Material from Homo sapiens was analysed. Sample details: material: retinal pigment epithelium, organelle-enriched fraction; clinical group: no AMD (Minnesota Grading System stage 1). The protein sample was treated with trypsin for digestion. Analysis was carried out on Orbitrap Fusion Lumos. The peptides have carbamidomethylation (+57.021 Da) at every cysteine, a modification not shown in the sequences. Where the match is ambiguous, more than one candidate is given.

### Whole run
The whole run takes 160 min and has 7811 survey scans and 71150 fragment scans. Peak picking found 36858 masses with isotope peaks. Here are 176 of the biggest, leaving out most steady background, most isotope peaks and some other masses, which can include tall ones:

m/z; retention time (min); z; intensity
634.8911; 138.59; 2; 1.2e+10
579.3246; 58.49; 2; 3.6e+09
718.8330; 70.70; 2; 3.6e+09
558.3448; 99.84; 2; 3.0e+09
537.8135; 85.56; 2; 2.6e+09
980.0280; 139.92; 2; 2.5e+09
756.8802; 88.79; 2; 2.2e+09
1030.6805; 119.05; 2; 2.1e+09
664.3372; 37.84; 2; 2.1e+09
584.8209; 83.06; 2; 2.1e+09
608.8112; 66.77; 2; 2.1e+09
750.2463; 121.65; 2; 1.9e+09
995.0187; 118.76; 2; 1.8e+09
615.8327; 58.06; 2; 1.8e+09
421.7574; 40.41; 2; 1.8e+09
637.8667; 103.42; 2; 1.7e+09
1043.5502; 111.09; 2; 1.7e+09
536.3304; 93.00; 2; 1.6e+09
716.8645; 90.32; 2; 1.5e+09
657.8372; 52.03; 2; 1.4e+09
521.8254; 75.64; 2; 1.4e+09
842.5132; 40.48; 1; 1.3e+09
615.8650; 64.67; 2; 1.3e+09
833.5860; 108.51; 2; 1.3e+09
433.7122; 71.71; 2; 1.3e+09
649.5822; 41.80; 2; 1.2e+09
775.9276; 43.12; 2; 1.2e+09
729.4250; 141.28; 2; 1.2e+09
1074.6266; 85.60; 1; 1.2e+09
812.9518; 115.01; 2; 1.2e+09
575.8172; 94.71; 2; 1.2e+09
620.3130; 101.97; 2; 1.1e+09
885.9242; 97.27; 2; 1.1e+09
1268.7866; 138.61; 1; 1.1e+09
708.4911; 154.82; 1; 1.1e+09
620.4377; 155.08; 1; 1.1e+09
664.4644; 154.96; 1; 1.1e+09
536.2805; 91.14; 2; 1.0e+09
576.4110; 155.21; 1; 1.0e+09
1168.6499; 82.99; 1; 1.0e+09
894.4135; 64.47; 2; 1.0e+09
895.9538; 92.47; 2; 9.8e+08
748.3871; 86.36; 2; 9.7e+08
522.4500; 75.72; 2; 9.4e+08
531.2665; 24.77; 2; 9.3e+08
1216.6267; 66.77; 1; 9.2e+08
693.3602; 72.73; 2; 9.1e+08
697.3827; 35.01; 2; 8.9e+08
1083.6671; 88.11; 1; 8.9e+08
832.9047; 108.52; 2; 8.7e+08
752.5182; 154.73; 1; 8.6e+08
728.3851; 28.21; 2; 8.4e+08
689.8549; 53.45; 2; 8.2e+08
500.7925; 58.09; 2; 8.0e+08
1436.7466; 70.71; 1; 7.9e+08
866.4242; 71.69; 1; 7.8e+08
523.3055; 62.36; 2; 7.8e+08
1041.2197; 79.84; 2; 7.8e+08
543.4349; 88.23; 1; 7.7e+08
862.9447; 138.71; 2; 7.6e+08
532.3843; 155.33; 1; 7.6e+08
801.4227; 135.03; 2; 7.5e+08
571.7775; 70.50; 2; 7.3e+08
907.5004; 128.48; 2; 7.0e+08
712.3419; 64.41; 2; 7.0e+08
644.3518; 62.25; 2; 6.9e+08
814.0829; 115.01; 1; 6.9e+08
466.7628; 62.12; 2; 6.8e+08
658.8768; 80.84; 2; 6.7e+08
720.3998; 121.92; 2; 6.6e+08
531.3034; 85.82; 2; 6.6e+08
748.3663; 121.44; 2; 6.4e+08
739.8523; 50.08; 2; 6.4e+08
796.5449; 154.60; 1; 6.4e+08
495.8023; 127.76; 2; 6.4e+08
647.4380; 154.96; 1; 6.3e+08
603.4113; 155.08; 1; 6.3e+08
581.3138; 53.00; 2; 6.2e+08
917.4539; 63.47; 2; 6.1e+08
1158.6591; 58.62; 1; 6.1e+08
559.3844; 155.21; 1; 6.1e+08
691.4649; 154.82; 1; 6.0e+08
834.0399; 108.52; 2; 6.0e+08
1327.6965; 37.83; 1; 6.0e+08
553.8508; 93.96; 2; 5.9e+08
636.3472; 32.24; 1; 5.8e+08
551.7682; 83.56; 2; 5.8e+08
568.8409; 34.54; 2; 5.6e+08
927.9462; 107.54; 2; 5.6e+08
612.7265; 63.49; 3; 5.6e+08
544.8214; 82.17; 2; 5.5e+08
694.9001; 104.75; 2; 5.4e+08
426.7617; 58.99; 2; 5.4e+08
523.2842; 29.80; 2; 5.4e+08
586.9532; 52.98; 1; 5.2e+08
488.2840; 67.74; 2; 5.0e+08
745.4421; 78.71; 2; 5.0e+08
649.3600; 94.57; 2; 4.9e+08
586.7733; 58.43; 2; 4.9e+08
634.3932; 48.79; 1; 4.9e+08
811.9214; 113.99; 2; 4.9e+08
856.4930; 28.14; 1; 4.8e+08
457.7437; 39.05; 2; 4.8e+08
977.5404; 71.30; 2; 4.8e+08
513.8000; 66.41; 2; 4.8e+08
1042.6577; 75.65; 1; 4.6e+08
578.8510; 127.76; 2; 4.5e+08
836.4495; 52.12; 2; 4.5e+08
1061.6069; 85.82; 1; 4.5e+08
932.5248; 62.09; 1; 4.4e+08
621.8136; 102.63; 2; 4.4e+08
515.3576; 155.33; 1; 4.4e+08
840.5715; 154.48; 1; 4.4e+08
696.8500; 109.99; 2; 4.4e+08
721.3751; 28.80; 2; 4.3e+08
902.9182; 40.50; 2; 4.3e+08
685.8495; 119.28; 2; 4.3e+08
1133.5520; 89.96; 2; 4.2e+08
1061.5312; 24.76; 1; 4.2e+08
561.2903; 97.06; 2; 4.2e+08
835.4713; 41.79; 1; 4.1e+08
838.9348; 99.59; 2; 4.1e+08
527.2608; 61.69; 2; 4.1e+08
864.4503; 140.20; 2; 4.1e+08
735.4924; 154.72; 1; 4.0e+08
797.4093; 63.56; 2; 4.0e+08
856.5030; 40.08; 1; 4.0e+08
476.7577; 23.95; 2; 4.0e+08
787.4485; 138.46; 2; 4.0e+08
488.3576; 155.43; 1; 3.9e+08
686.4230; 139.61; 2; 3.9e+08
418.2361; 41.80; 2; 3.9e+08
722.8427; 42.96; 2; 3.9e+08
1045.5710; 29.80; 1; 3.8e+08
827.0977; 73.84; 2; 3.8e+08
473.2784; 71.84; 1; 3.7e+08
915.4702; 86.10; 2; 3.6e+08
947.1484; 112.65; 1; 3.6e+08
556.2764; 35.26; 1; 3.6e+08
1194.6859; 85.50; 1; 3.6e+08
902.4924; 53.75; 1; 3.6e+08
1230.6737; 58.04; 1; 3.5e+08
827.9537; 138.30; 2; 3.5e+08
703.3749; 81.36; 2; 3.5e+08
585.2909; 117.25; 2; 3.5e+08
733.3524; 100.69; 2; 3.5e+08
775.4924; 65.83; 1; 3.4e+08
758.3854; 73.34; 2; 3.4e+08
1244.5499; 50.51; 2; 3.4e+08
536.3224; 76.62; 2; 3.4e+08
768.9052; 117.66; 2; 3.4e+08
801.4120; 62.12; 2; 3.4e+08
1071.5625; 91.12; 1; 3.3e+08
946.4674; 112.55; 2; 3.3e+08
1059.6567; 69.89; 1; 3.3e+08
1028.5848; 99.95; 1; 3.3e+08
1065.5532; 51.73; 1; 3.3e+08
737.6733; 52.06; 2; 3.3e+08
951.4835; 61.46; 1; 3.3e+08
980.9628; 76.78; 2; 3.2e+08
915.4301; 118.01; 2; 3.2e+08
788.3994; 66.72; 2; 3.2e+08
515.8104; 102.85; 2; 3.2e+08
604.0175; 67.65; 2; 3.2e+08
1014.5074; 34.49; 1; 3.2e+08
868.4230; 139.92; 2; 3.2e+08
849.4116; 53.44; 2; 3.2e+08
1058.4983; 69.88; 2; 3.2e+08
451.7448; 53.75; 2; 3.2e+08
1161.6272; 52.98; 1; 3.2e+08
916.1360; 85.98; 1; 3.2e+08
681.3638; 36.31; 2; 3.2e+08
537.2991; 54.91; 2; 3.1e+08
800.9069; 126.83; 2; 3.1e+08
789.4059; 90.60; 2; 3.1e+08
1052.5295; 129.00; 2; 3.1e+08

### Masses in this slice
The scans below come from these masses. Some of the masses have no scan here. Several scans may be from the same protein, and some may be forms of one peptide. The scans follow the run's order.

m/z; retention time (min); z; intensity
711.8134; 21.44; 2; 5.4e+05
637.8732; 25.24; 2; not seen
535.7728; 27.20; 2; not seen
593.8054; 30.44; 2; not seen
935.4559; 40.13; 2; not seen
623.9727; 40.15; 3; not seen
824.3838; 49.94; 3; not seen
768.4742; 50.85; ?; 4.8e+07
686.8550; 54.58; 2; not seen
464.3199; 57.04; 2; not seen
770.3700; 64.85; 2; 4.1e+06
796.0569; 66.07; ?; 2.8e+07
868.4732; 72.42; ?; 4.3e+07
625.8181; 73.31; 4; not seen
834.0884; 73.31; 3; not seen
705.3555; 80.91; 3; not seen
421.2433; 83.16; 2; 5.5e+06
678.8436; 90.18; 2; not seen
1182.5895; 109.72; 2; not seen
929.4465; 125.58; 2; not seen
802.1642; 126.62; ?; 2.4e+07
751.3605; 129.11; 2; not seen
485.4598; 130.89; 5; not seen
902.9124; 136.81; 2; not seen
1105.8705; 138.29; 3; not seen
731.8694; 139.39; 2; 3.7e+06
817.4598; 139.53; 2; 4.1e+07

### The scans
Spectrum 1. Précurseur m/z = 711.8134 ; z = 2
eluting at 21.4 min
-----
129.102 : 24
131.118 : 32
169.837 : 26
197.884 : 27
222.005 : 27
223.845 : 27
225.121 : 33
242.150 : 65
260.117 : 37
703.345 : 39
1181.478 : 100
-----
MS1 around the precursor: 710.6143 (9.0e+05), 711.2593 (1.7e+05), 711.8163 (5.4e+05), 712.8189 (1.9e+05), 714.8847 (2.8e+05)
Ions assigned: 1181.478 is y10; 242.150 is b2; 129.102 is y1-18; 225.121 is b2-17
Rank 1: LQEEEEESNTSK (prob. 60%); or something else (prob. 40%)

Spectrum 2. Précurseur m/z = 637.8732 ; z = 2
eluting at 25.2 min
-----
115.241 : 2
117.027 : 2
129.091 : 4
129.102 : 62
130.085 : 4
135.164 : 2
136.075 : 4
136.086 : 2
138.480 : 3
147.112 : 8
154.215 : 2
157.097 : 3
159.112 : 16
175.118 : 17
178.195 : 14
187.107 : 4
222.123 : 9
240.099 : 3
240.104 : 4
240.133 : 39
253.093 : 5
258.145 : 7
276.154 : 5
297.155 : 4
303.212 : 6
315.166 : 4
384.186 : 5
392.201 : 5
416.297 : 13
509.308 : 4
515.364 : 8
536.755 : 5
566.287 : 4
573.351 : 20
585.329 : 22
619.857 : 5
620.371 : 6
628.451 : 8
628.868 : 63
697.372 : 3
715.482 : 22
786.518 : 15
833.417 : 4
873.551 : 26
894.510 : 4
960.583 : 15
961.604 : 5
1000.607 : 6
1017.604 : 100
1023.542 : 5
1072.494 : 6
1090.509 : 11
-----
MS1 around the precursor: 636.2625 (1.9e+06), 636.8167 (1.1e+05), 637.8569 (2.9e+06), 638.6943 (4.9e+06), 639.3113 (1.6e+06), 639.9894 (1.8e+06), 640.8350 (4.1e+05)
Ions assigned: 175.118 is y1; 303.212 is y2; 416.297 is y3; 515.364 is y4; 628.451 is y5; 715.482 is y6; 786.518 is y7; 873.551 is y8; 960.583 is y9; 1017.604 is y10; 509.308 is y10^2; 573.351 is y11^2; 258.145 is b2; 315.166 is b3; 240.133 is b2-18; 297.155 is b3-18; 384.186 is b4-18; 628.868 is precursor-18^2
Rank 1: EKGSSASLVLKR (prob. 99%)

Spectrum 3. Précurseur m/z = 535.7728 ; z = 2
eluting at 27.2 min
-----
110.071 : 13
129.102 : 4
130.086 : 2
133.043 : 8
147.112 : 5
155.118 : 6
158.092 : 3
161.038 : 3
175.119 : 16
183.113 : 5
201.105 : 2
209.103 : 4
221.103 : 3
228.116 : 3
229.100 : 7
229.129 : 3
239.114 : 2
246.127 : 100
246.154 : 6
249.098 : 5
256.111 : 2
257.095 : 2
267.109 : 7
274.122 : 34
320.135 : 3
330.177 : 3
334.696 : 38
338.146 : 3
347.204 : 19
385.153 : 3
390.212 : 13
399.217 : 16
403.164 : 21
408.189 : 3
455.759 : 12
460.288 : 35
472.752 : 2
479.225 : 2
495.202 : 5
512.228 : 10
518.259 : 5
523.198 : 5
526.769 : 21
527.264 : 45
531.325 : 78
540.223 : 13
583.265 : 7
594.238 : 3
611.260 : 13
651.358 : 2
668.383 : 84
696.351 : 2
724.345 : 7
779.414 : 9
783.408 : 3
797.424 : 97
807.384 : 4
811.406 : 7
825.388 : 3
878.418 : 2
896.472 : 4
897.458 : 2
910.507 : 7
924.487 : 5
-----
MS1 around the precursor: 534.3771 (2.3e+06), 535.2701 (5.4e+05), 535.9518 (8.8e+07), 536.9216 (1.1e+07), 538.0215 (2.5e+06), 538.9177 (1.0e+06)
Ions assigned: 175.119 is y1; 246.154 is y2; 347.204 is y3; 460.288 is y4; 531.325 is y5; 668.383 is y6; 334.696 is y6^2; 797.424 is y7; 399.217 is y7^2; 910.507 is y8; 455.759 is y8^2; 274.122 is b2; 403.164 is b3; 540.223 is b4; 611.260 is b5; 724.345 is b6; 825.388 is b7; 158.092 is y1-17; 229.129 is y2-17; 330.177 is y3-17; 651.358 is y6-17; 779.414 is y7-18; 390.212 is y7-18^2; 256.111 is b2-18; 385.153 is b3-18; 807.384 is b7-18; 878.418 is b8-18; 133.043 is a1; 246.127 is a2; 512.228 is a4; 583.265 is a5; 696.351 is a6; 526.769 is precursor-18^2; 527.264 is precursor-17^2; 209.103 is int(HA); 239.114 is int(EH-28); 249.098 is int(EH-18); 267.109 is int(EH); 320.135 is int(EHA-18); 338.146 is int(EHA); 110.071 is immonium H
Rank 1: CLEHALTAR (prob. 99%)

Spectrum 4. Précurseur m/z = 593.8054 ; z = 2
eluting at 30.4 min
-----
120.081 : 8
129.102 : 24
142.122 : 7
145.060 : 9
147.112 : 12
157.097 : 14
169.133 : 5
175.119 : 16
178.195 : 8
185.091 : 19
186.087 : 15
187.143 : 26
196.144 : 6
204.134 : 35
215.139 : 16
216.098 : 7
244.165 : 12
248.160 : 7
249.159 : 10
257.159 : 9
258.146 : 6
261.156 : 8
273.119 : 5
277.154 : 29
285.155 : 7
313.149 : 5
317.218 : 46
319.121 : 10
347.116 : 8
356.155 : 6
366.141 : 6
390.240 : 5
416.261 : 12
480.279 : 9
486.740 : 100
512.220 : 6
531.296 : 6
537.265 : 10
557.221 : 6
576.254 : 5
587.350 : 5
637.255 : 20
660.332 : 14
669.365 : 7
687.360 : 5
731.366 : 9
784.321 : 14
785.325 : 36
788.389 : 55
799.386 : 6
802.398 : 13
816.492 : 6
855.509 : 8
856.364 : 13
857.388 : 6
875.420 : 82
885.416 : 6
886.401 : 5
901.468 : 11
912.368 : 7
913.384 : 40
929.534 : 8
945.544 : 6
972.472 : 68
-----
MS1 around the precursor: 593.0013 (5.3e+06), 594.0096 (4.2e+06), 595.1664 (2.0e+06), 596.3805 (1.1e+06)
Ions assigned: 175.119 is y1; 416.261 is y3; 660.332 is y5; 731.366 is y6; 788.389 is y7; 875.420 is y8; 972.472 is y9; 486.740 is y9^2; 537.265 is y10^2; 215.139 is b2; 187.143 is a2; 145.060 is int(SG); 157.097 is int(PS-28); 185.091 is int(PS); 216.098 is int(SGA); 313.149 is int(PSGA); 557.221 is int(PSGAED)
Rank 1: LTPSGAEDLQR (prob. 99%)

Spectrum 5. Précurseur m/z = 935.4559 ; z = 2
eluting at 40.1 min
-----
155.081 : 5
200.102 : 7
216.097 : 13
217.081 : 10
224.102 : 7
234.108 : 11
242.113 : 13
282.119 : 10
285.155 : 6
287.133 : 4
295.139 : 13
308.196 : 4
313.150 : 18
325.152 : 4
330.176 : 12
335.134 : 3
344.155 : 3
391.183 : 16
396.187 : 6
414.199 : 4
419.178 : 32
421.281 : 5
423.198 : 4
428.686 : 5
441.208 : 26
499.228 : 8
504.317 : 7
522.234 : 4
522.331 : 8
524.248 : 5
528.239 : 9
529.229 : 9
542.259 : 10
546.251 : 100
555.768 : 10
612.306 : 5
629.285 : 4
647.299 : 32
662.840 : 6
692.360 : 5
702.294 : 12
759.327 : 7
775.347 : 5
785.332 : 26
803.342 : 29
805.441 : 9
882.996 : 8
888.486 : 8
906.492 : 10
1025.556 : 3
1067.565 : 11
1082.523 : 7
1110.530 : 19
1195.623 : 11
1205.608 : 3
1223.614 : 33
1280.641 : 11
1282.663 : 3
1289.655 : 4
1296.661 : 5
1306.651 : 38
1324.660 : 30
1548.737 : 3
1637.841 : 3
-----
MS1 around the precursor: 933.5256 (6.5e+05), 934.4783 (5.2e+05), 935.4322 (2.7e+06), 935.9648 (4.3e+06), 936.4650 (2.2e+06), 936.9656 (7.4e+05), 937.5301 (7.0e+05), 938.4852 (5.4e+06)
Ions assigned: 234.108 is y2; 546.251 is y6; 647.299 is y7; 1067.565 is y11; 282.119 is b3; 419.178 is b4; 702.294 is b7; 803.342 is b8; 499.228 is b10^2; 1110.530 is b11; 555.768 is b11^2; 1223.614 is b12; 612.306 is b12^2; 1324.660 is b13; 662.840 is b13^2; 216.097 is y2-18; 217.081 is y2-17; 287.133 is y3-18; 528.239 is y6-18; 529.229 is y6-17; 629.285 is y7-18; 1280.641 is y13-17; 785.332 is b8-18; 1205.608 is b12-18; 1306.651 is b13-18; 391.183 is a4; 775.347 is a8; 1195.623 is a12; 1296.661 is a13; 155.081 is int(PG); 200.102 is int(AQ); 224.102 is int(PGS-18); 242.113 is int(PGS); 308.196 is int(PPL); 313.150 is int(PGSA); 344.155 is int(GSAQ); 421.281 is int(PPLI); 441.208 is int(PGSAQ); 522.331 is int(PPLIT)
Rank 1: SGHHPGETPPLITPGSAQS (prob. 99%)

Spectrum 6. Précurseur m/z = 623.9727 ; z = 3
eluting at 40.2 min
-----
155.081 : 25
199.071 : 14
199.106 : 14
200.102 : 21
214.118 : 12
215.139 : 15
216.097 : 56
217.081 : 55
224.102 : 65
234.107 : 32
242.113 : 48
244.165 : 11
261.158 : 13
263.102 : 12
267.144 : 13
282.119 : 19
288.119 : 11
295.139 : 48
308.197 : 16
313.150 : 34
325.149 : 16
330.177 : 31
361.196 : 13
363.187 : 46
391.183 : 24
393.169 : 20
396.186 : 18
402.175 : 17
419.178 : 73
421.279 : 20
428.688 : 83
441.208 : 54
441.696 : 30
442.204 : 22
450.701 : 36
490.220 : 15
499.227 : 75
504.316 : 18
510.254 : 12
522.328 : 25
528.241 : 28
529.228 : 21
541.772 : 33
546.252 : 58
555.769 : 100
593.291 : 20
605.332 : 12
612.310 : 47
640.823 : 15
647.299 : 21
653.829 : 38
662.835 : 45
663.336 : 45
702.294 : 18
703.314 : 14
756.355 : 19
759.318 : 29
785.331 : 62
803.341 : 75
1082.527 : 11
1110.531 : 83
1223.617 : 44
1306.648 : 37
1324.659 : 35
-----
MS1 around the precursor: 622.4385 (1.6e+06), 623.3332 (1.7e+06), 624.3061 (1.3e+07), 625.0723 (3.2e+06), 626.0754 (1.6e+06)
Same neutral mass as scan 5, at another charge and at about the same time. Shared peaks include that scan's b11^2, b12, b12^2, b13, b13^2, y2, y6 and y7.
Ions assigned: 234.107 is y2; 546.252 is y6; 647.299 is y7; 282.119 is b3; 419.178 is b4; 702.294 is b7; 803.341 is b8; 402.175 is b8^2; 450.701 is b9^2; 499.227 is b10^2; 1110.531 is b11; 555.769 is b11^2; 1223.617 is b12; 612.310 is b12^2; 1324.659 is b13; 662.835 is b13^2; 216.097 is y2-18; 217.081 is y2-17; 288.119 is y3-17; 528.241 is y6-18; 529.228 is y6-17; 785.331 is b8-18; 393.169 is b8-18^2; 441.696 is b9-18^2; 490.220 is b10-18^2; 1306.648 is b13-18; 653.829 is b13-18^2; 391.183 is a4; 155.081 is int(PG); 199.106 is int(TP); 200.102 is int(AQ); 215.139 is int(IT); 224.102 is int(PGS-18); 242.113 is int(PGS); 308.197 is int(PPL); 313.150 is int(PGSA); 421.279 is int(PPLI); 441.208 is int(PGSAQ); 522.328 is int(PPLIT); 663.336 is b13^2+i
Rank 1: SGHHPGETPPLITPGSAQS (prob. 99%)

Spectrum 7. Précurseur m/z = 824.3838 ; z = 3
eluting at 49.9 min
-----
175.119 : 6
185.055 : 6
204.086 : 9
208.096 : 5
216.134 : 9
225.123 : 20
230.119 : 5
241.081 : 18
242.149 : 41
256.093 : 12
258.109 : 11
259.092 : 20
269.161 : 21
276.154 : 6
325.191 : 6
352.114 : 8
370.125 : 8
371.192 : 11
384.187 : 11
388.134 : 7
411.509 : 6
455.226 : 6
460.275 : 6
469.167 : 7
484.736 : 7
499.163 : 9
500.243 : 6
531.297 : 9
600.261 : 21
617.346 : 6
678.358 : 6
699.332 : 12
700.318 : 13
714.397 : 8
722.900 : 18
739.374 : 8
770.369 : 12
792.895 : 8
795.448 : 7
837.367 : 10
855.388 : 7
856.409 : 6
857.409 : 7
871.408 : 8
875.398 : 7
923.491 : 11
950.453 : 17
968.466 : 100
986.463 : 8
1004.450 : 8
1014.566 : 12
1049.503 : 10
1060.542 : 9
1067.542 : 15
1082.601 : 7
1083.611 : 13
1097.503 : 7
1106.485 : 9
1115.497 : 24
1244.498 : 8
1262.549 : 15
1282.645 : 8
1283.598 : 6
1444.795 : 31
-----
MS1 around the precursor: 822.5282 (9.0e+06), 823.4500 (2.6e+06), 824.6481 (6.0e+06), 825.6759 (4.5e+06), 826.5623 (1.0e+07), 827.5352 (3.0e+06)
Ions assigned: 269.161 is y2; 384.187 is y3; 600.261 is y5; 699.332 is y6; 770.369 is y7; 871.408 is y8; 968.466 is y9; 484.736 is y9^2; 1067.542 is y10; 1282.645 is y12; 792.895 is y15^2; 857.409 is y16^2; 986.463 is y18^2; 1115.497 is y20^2; 242.149 is b2; 371.192 is b3; 500.243 is b4; 950.453 is y9-18; 1106.485 is y20-18^2; 225.123 is b2-17; 216.134 is int(SK); 241.081 is int(EE-18); 258.109 is int(QE); 259.092 is int(EE); 370.125 is int(EEE-18); 388.134 is int(EEE); 469.167 is int(SEDH)
Rank 1: LQEEEEESNTSKVPTAVSEDHL (prob. 99%)

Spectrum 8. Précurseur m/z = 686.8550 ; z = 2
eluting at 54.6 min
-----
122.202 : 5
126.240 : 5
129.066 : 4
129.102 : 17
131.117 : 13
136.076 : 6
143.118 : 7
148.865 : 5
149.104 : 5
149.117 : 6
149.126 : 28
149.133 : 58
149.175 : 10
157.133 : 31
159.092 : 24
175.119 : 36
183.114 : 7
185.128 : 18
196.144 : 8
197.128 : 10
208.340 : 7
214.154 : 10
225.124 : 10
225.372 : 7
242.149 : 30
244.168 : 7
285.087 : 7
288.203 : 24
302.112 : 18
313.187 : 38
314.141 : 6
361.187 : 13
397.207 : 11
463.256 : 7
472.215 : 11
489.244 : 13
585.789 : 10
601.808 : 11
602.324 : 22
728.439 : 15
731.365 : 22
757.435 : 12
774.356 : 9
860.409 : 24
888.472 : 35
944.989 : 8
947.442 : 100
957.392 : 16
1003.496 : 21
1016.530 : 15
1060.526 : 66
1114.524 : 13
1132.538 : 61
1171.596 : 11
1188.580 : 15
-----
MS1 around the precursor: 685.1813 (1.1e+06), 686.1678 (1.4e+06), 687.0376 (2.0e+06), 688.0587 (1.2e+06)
Ions assigned: 175.119 is y1; 361.187 is y3; 489.244 is y4; 602.324 is y5; 731.365 is y6; 860.409 is y7; 947.442 is y8; 1060.526 is y9; 1188.580 is y10; 185.128 is b2; 313.187 is b3; 472.215 is y4-17; 585.789 is y10-18^2; 157.133 is a2; 214.154 is int(LQ-28); 242.149 is int(LQ)
Rank 1: ALQISEEIQGER (prob. 99%)

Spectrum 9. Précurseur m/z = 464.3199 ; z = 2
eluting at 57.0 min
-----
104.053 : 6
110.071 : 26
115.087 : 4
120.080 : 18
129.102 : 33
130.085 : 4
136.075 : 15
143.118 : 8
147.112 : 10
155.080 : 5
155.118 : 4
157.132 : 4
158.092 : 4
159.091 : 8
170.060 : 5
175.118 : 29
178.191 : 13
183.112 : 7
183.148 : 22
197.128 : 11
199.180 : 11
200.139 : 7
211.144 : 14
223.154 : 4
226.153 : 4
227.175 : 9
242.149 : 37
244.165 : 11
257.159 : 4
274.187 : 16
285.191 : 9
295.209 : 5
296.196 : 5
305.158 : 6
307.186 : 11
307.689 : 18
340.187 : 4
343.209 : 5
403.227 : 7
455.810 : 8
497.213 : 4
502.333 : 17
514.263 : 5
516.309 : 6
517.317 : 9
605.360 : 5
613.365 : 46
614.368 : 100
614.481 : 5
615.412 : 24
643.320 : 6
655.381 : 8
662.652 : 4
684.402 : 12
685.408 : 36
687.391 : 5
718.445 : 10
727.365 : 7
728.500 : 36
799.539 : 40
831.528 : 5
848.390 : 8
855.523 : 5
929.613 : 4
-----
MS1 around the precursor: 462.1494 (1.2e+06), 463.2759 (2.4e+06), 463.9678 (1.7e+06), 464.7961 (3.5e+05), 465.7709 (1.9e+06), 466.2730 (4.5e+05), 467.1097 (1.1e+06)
Ions assigned: 175.118 is y1; 502.333 is y4; 615.412 is y5; 728.500 is y6; 799.539 is y7; 200.139 is b2; 158.092 is y1-17; 183.112 is b2-17; 295.209 is b3-18; 296.196 is b3-17; 455.810 is precursor-17^2
Rank 1: KAILTLLR (prob. 99%)
Looks chimeric with: AGLAPLEVR, 2+, precursor 463.28. Ions: 242.149 is b3; 274.187 is y2; 403.227 is y3; 516.309 is y4; 613.365 is y5; 684.402 is y6

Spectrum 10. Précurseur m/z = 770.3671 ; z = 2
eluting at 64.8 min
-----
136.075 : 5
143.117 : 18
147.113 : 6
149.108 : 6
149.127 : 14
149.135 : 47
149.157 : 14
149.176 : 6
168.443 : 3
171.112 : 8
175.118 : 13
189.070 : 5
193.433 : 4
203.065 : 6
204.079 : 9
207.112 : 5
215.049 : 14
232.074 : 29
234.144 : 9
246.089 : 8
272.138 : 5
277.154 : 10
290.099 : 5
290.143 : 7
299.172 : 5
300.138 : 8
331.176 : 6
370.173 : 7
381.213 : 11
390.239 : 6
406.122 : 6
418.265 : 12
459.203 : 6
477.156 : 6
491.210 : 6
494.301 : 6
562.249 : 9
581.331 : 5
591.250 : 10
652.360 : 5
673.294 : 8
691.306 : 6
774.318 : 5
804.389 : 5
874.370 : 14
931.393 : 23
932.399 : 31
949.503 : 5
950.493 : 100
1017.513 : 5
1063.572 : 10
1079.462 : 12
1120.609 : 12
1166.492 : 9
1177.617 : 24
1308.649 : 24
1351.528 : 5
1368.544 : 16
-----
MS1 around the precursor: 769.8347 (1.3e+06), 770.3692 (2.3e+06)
Ions assigned: 147.113 is y1; 418.265 is y4; 581.331 is y5; 652.360 is y6; 950.493 is y9; 1063.572 is y10; 1120.609 is y11; 1177.617 is y12; 1308.649 is y13; 232.074 is b2; 477.156 is b5; 774.318 is b8; 204.079 is a2; 246.089 is int(MGG); 370.173 is int(PSNA); 406.122 is int(CMGG); 136.075 is immonium Y
Rank 1: ACMGGLPSNAYSAIK (prob. 99%)

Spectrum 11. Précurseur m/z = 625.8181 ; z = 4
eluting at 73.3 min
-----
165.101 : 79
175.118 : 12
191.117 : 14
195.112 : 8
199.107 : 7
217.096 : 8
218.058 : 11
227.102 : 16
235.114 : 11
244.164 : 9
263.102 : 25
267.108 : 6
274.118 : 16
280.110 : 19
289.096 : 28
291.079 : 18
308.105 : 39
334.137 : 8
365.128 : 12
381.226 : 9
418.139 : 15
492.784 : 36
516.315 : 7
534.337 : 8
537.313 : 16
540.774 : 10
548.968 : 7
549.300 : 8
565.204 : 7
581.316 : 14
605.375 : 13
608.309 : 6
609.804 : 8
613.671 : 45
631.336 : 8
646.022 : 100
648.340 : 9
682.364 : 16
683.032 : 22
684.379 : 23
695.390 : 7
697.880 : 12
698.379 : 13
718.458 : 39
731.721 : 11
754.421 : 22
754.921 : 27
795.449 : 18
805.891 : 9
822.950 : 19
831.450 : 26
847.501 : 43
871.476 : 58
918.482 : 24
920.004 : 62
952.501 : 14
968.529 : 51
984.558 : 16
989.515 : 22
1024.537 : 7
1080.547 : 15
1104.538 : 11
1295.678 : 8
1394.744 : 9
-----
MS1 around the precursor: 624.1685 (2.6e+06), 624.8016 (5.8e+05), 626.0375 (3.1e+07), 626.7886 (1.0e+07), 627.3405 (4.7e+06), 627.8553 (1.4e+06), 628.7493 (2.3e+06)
Ions assigned: 175.118 is y1; 534.337 is y4; 605.375 is y5; 718.458 is y6; 847.501 is y7; 984.558 is y8; 492.784 is y8^2; 1295.678 is y11; 648.340 is y11^2; 1394.744 is y12; 697.880 is y12^2; 754.421 is y13^2; 822.950 is y14^2; 548.968 is y14^3; 871.476 is y15^2; 581.316 is y15^3; 920.004 is y16^2; 613.671 is y16^3; 968.529 is y17^2; 646.022 is y17^3; 731.721 is y20^3; 308.105 is b2; 365.128 is b3; 565.204 is b5; 1024.537 is y18-17^2; 280.110 is a2; 195.112 is int(PP); 199.107 is int(EP-28); 218.058 is int(CG); 227.102 is int(EP); 267.108 is int(HE); 289.096 is int(CGA); 418.139 is int(CGAE); 549.300 is y14^3+i; 698.379 is y12^2+i; 754.921 is y13^2+i
Rank 1: FCGAEPPPHLVSSHHELAVLFR (prob. 99%)

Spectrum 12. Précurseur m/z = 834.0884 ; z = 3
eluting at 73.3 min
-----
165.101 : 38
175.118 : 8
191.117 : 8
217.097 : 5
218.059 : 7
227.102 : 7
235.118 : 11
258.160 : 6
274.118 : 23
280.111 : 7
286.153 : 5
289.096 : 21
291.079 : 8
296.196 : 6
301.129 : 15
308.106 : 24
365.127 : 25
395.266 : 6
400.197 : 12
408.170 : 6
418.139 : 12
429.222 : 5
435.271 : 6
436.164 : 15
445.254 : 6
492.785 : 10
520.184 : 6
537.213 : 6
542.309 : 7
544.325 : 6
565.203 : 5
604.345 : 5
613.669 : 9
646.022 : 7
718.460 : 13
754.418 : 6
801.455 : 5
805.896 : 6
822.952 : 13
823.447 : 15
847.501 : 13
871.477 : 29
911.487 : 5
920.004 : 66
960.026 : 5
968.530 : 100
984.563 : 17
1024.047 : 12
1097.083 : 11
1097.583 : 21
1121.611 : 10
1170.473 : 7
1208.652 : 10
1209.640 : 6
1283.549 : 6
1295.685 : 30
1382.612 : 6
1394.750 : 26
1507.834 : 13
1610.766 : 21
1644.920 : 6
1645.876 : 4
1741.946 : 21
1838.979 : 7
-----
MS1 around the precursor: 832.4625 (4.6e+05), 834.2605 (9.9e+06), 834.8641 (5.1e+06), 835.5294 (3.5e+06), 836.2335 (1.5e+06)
The same neutral mass as scan 11, at another charge and at about the same time. Recurring here: scan 11's y8^2, y11, y12, y13^2, y14^2, y15^2, y16^2 and y17^2.
Ions assigned: 175.118 is y1; 435.271 is y3; 718.460 is y6; 847.501 is y7; 984.563 is y8; 492.785 is y8^2; 1121.611 is y9; 1208.652 is y10; 1295.685 is y11; 1394.750 is y12; 1507.834 is y13; 754.418 is y13^2; 822.952 is y14^2; 1741.946 is y15; 871.477 is y15^2; 920.004 is y16^2; 968.530 is y17^2; 1097.083 is y20^2; 308.106 is b2; 365.127 is b3; 436.164 is b4; 565.203 is b5; 911.487 is y16-17^2; 1024.047 is y18-18^2; 280.111 is a2; 408.170 is a4; 537.213 is a5; 218.059 is int(CG); 227.102 is int(EP); 235.118 is int(PH); 289.096 is int(CGA); 418.139 is int(CGAE); 429.222 is int(PPPH); 445.254 is int(PPHL); 542.309 is int(PPPHL); 544.325 is int(PPHLV); 823.447 is y14^2+i; 1097.583 is y20^2+i
Rank 1: FCGAEPPPHLVSSHHELAVLFR (prob. 99%)

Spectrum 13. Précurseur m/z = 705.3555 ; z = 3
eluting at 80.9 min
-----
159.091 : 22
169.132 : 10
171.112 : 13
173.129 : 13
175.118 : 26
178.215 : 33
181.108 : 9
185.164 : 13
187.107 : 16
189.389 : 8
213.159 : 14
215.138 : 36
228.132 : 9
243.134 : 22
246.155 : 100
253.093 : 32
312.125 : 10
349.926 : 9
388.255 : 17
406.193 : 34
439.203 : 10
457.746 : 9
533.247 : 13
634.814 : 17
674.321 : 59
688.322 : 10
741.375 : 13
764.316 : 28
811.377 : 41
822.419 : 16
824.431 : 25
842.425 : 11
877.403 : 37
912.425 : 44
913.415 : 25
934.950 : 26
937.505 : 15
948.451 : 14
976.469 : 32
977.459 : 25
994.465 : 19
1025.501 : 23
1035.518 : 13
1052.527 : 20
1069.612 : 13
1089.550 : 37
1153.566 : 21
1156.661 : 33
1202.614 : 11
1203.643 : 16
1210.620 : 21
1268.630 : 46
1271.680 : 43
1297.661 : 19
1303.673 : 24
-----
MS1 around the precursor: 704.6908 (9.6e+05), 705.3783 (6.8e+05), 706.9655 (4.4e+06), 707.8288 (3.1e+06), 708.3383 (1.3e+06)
Ions assigned: 175.118 is y1; 246.155 is y2; 674.321 is y7; 811.377 is y8; 406.193 is y8^2; 912.425 is y9; 1025.501 is y10; 533.247 is b4; 764.316 is b6; 877.403 is b7; 439.203 is b7^2; 976.469 is b8; 1089.550 is b9; 1202.614 is b10; 1303.673 is b11; 934.950 is b17^2; 185.164 is int(IV-28); 213.159 is int(IV); 215.138 is int(LT)
Rank 1: NRFDCAIVLLTHGANADAR (prob. 99%)

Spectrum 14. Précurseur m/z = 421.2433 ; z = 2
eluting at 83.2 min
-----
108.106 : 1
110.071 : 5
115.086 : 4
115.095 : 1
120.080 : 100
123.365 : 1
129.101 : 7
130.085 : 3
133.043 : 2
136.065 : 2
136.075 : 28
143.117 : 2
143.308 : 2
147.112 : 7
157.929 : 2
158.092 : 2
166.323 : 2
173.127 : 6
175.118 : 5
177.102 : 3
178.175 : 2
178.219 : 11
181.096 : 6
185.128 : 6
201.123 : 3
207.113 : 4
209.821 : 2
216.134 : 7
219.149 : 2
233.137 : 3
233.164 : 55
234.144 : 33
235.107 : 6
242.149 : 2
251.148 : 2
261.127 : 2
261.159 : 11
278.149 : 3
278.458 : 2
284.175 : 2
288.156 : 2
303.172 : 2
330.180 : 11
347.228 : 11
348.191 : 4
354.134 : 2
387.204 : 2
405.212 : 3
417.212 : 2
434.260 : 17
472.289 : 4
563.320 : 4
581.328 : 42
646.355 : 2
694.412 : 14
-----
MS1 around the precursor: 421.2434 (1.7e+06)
Ions assigned: 147.112 is y1; 234.144 is y2; 347.228 is y3; 434.260 is y4; 581.328 is y5; 694.412 is y6; 261.159 is b2; 129.101 is y1-18; 130.085 is y1-17; 216.134 is y2-18; 563.320 is y5-18; 233.164 is a2; 173.127 is int(SI-28); 201.123 is int(SI); 207.113 is int(FS-28); 235.107 is int(FS); 288.156 is int(SIS); 330.180 is int(LFS-18); 348.191 is int(LFS); 120.080 is immonium F
Rank 1: FLFSISK (prob. 85%); or FLFSLSK (prob. 15%)
I/L variants: identical fragment masses.

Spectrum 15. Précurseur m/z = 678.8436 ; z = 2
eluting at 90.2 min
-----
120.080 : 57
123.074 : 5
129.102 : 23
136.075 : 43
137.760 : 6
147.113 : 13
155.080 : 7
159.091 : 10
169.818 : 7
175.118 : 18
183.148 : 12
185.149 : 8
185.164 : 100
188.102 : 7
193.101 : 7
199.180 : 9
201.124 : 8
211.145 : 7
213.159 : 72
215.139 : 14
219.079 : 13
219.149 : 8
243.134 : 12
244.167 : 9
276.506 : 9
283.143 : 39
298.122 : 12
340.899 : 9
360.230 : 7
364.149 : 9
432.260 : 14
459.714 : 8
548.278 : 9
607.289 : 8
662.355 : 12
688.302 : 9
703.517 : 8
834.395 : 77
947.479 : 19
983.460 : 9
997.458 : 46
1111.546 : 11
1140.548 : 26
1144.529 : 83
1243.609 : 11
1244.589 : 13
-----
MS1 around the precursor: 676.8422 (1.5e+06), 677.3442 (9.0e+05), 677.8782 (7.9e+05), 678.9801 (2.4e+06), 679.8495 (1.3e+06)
Ions assigned: 147.113 is y1; 432.260 is y3; 662.355 is y5; 834.395 is y7; 997.458 is y8; 1144.529 is y9; 1243.609 is y10; 213.159 is b2; 360.230 is b3; 129.102 is y1-18; 185.164 is a2; 120.080 is immonium F; 136.075 is immonium Y; 159.091 is immonium W
Rank 1: IVFYGDETWVK (prob. 99%)

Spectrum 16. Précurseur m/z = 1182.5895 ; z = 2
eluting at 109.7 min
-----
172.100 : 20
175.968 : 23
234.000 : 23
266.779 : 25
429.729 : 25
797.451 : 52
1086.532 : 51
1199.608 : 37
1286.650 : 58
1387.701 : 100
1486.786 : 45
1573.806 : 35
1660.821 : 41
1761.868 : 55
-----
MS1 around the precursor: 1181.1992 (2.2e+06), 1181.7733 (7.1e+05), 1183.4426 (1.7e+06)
Ions assigned: 797.451 is y7; 1086.532 is y10; 1199.608 is y11; 1286.650 is y12; 1387.701 is y13; 1486.786 is y14; 1573.806 is y15; 1660.821 is y16; 1761.868 is y17
Rank 1: SSEVSLTSSVTSLDSSPVDLTPR (prob. 90%)

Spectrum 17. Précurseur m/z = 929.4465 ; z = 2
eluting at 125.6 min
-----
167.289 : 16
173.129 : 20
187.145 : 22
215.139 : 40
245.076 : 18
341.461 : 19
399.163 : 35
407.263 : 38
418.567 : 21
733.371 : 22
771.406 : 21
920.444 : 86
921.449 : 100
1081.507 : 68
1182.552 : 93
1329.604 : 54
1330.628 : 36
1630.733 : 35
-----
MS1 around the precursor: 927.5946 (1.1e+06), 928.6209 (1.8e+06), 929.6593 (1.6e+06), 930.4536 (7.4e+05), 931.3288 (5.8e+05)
Ions assigned: 407.263 is y3; 1081.507 is y9; 1182.552 is y10; 1329.604 is y11; 1630.733 is y14; 733.371 is y6-17; 920.444 is precursor-18^2; 245.076 is int(ED)
Rank 1: LNGPFFTSEDEDVFLK (prob. 90%)

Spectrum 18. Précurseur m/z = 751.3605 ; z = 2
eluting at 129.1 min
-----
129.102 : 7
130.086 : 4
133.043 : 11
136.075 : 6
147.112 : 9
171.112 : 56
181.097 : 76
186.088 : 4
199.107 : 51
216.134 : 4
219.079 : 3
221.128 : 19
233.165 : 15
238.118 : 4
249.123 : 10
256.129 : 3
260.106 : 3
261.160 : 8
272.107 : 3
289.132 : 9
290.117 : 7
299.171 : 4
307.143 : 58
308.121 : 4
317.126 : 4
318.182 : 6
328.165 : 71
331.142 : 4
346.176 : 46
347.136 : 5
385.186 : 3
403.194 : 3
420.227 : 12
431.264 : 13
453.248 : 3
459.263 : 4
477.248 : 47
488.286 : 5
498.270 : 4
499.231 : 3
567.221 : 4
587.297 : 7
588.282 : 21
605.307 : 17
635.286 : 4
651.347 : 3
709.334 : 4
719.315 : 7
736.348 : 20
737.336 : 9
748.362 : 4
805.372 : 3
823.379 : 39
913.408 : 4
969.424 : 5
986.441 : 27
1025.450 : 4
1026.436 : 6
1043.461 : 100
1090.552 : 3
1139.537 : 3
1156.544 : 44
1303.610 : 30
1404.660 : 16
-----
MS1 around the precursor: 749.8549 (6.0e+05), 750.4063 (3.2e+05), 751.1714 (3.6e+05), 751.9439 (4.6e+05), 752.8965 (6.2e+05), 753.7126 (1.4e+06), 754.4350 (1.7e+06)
Ions assigned: 147.112 is y1; 307.143 is y2; 420.227 is y3; 477.248 is y4; 605.307 is y5; 736.348 is y6; 823.379 is y7; 986.441 is y8; 1043.461 is y9; 1156.544 is y10; 1303.610 is y11; 1404.660 is y12; 199.107 is b2; 346.176 is b3; 459.263 is b4; 129.102 is y1-18; 130.086 is y1-17; 289.132 is y2-18; 290.117 is y2-17; 588.282 is y5-17; 719.315 is y6-17; 805.372 is y7-18; 969.424 is y8-17; 1025.450 is y9-18; 1026.436 is y9-17; 181.097 is b2-18; 328.165 is b3-18; 498.270 is b5-18; 748.362 is b7-18; 171.112 is a2; 318.182 is a3; 431.264 is a4; 186.088 is int(QG); 219.079 is int(SM); 221.128 is int(TF-28); 233.165 is int(FL-28); 249.123 is int(TF); 260.106 is int(MQ); 261.160 is int(FL); 299.171 is int(QGL); 308.121 is int(GYS); 317.126 is int(MQG); 331.142 is int(GLC); 347.136 is int(SMQ); 133.043 is immonium C(cam); 136.075 is immonium Y
Rank 1: PTFLGYSMQGLCK (prob. 99%)

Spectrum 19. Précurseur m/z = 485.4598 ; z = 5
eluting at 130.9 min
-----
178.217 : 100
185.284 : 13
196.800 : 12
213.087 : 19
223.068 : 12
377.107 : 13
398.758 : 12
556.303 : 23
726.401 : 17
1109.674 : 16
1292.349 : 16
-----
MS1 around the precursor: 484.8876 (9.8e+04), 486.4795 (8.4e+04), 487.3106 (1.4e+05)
Ions assigned: 556.303 is y4; 726.401 is y6
Rank 1: QINHPELHMVLSNLAAVLMHR (prob. 60%); or something else (prob. 40%)

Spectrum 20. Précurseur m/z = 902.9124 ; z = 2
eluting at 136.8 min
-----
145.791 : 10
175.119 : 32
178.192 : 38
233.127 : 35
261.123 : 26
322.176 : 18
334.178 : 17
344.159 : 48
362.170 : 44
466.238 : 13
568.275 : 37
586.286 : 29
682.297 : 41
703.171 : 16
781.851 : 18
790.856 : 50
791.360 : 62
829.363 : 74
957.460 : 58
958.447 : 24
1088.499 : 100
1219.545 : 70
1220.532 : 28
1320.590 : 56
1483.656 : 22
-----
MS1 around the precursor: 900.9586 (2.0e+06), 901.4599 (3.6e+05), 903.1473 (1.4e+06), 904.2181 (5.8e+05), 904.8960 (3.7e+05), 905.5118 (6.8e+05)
Ions assigned: 175.119 is y1; 682.297 is y5; 829.363 is y6; 957.460 is y7; 1088.499 is y8; 1219.545 is y9; 1320.590 is y10; 1483.656 is y11; 790.856 is y12^2; 322.176 is b3; 586.286 is b5; 781.851 is y12-18^2; 568.275 is b5-18; 958.447 is b8-18; 233.127 is int(PY-28); 261.123 is int(PY); 344.159 is int(PYT-18); 362.170 is int(PYT); 791.360 is y12^2+i
Rank 1: [-17.0265]-QIPYTMMKFACFER (prob. 99%)

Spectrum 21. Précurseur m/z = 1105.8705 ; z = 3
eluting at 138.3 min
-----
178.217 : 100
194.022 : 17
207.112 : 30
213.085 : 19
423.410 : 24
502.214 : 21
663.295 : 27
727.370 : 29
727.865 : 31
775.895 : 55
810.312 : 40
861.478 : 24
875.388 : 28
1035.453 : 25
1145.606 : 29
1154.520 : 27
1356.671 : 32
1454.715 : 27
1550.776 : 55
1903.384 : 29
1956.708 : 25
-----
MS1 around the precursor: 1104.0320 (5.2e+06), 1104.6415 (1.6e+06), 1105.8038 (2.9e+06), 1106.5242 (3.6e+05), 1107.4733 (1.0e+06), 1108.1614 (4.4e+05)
Ions assigned: 1356.671 is y12; 727.370 is y13^2; 1550.776 is y14; 775.895 is y14^2; 207.112 is a2; 727.865 is y13^2+i
Rank 1: AYSPAIQMFQQIAADEPPPDGCNAFVVIHK isolated at M+1 (prob. 60%); or something else (prob. 40%)

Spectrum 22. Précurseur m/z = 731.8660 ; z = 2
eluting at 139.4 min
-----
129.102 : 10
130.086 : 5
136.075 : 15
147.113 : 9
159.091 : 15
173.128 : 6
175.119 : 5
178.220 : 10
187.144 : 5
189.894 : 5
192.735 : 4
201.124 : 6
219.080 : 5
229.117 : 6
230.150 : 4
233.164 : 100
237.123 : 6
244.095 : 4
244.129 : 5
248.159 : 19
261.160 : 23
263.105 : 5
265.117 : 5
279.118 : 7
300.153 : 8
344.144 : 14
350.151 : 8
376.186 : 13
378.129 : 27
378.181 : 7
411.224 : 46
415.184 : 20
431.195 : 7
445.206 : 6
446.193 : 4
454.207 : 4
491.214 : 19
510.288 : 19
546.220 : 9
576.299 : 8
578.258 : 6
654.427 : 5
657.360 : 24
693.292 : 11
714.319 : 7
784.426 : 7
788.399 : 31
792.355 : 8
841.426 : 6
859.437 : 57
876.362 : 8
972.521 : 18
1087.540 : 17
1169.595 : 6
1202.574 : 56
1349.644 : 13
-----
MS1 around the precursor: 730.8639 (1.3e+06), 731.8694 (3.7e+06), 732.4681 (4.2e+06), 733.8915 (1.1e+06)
Ions assigned: 147.113 is y1; 248.159 is y2; 411.224 is y3; 510.288 is y4; 657.360 is y5; 788.399 is y6; 859.437 is y7; 972.521 is y8; 1087.540 is y9; 1202.574 is y10; 1349.644 is y11; 261.160 is b2; 376.186 is b3; 491.214 is b4; 129.102 is y1-18; 130.086 is y1-17; 230.150 is y2-18; 841.426 is y7-18; 233.164 is a2; 201.124 is int(DL-28); 229.117 is int(DL); 237.123 is int(YT-28); 265.117 is int(YT); 279.118 is int(MF); 300.153 is int(DLA); 344.144 is int(DDL); 350.151 is int(AMF); 378.129 is int(FDD); 378.181 is int(MFV); 415.184 is int(DDLA); 431.195 is int(DLAM); 136.075 is immonium Y
Rank 1: LFDDLAMFVYTK (prob. 99%)

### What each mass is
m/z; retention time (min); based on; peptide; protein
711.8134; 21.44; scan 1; LQEEEEESNTSK (uncertain); FLVCR2, if the peptide is right
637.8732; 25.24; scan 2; EKGSSASLVLKR; SLC25A3
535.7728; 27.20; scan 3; CLEHALTAR; RDH5
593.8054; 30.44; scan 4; LTPSGAEDLQR; RDH5
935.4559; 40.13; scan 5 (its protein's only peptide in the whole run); SGHHPGETPPLITPGSAQS; FXYD3 (rests on one peptide)
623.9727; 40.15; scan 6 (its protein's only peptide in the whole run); SGHHPGETPPLITPGSAQS; FXYD3 (rests on one peptide)
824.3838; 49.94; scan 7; LQEEEEESNTSKVPTAVSEDHL; FLVCR2
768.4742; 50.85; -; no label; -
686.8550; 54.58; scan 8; ALQISEEIQGER; TTC19
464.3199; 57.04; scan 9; KAILTLLR; PLA2G6
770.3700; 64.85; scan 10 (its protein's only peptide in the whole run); ACMGGLPSNAYSAIK; CTSF (rests on one peptide)
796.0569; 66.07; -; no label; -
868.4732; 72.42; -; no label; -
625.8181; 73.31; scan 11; FCGAEPPPHLVSSHHELAVLFR; MFRP
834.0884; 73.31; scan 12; FCGAEPPPHLVSSHHELAVLFR; MFRP
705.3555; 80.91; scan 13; NRFDCAIVLLTHGANADAR; PLA2G6
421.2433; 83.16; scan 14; FLFSISK; PDE6B (or a close relative)
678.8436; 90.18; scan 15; IVFYGDETWVK; PIGG
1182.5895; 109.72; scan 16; SSEVSLTSSVTSLDSSPVDLTPR; PRKAA1
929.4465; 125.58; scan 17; LNGPFFTSEDEDVFLK; PDE6B
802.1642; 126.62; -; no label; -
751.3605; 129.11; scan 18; PTFLGYSMQGLCK; SLC25A3
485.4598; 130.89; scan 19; QINHPELHMVLSNLAAVLMHR (uncertain); TTC19, if the peptide is right
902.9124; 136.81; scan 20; [-17.0265]-QIPYTMMKFACFER; SLC25A3
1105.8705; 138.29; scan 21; AYSPAIQMFQQIAADEPPPDGCNAFVVIHK isolated at M+1 (uncertain); UGGT2, if the peptide is right
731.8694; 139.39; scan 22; LFDDLAMFVYTK; PEX11G
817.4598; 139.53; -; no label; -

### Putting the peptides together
- Scans 2, 18 and 20: 3 peptides of Solute carrier family 25 member 3 (SLC25A3, Q00325). These scans cover residues 125-137, 227-240 and 294-305 of its 362 residues.
- Scans 3 and 4: 2 peptides of Retinol dehydrogenase 5 (RDH5, Q92781). These scans cover residues 60-70 and 267-275 of its 318 residues.
- Scans 9 and 13: 2 peptides of 85/88 kDa calcium-independent phospholipase A2 (PLA2G6, O60733). These scans cover residues 328-346 and 400-407 of its 806 residues.
- Scans 14 and 17: 2 peptides of Rod cGMP-specific 3',5'-cyclic phosphodiesterase subunit beta (PDE6B, P35913). These scans cover residues 196-211 and 543-549 of its 854 residues. 1 of the peptides could also come from a close relative.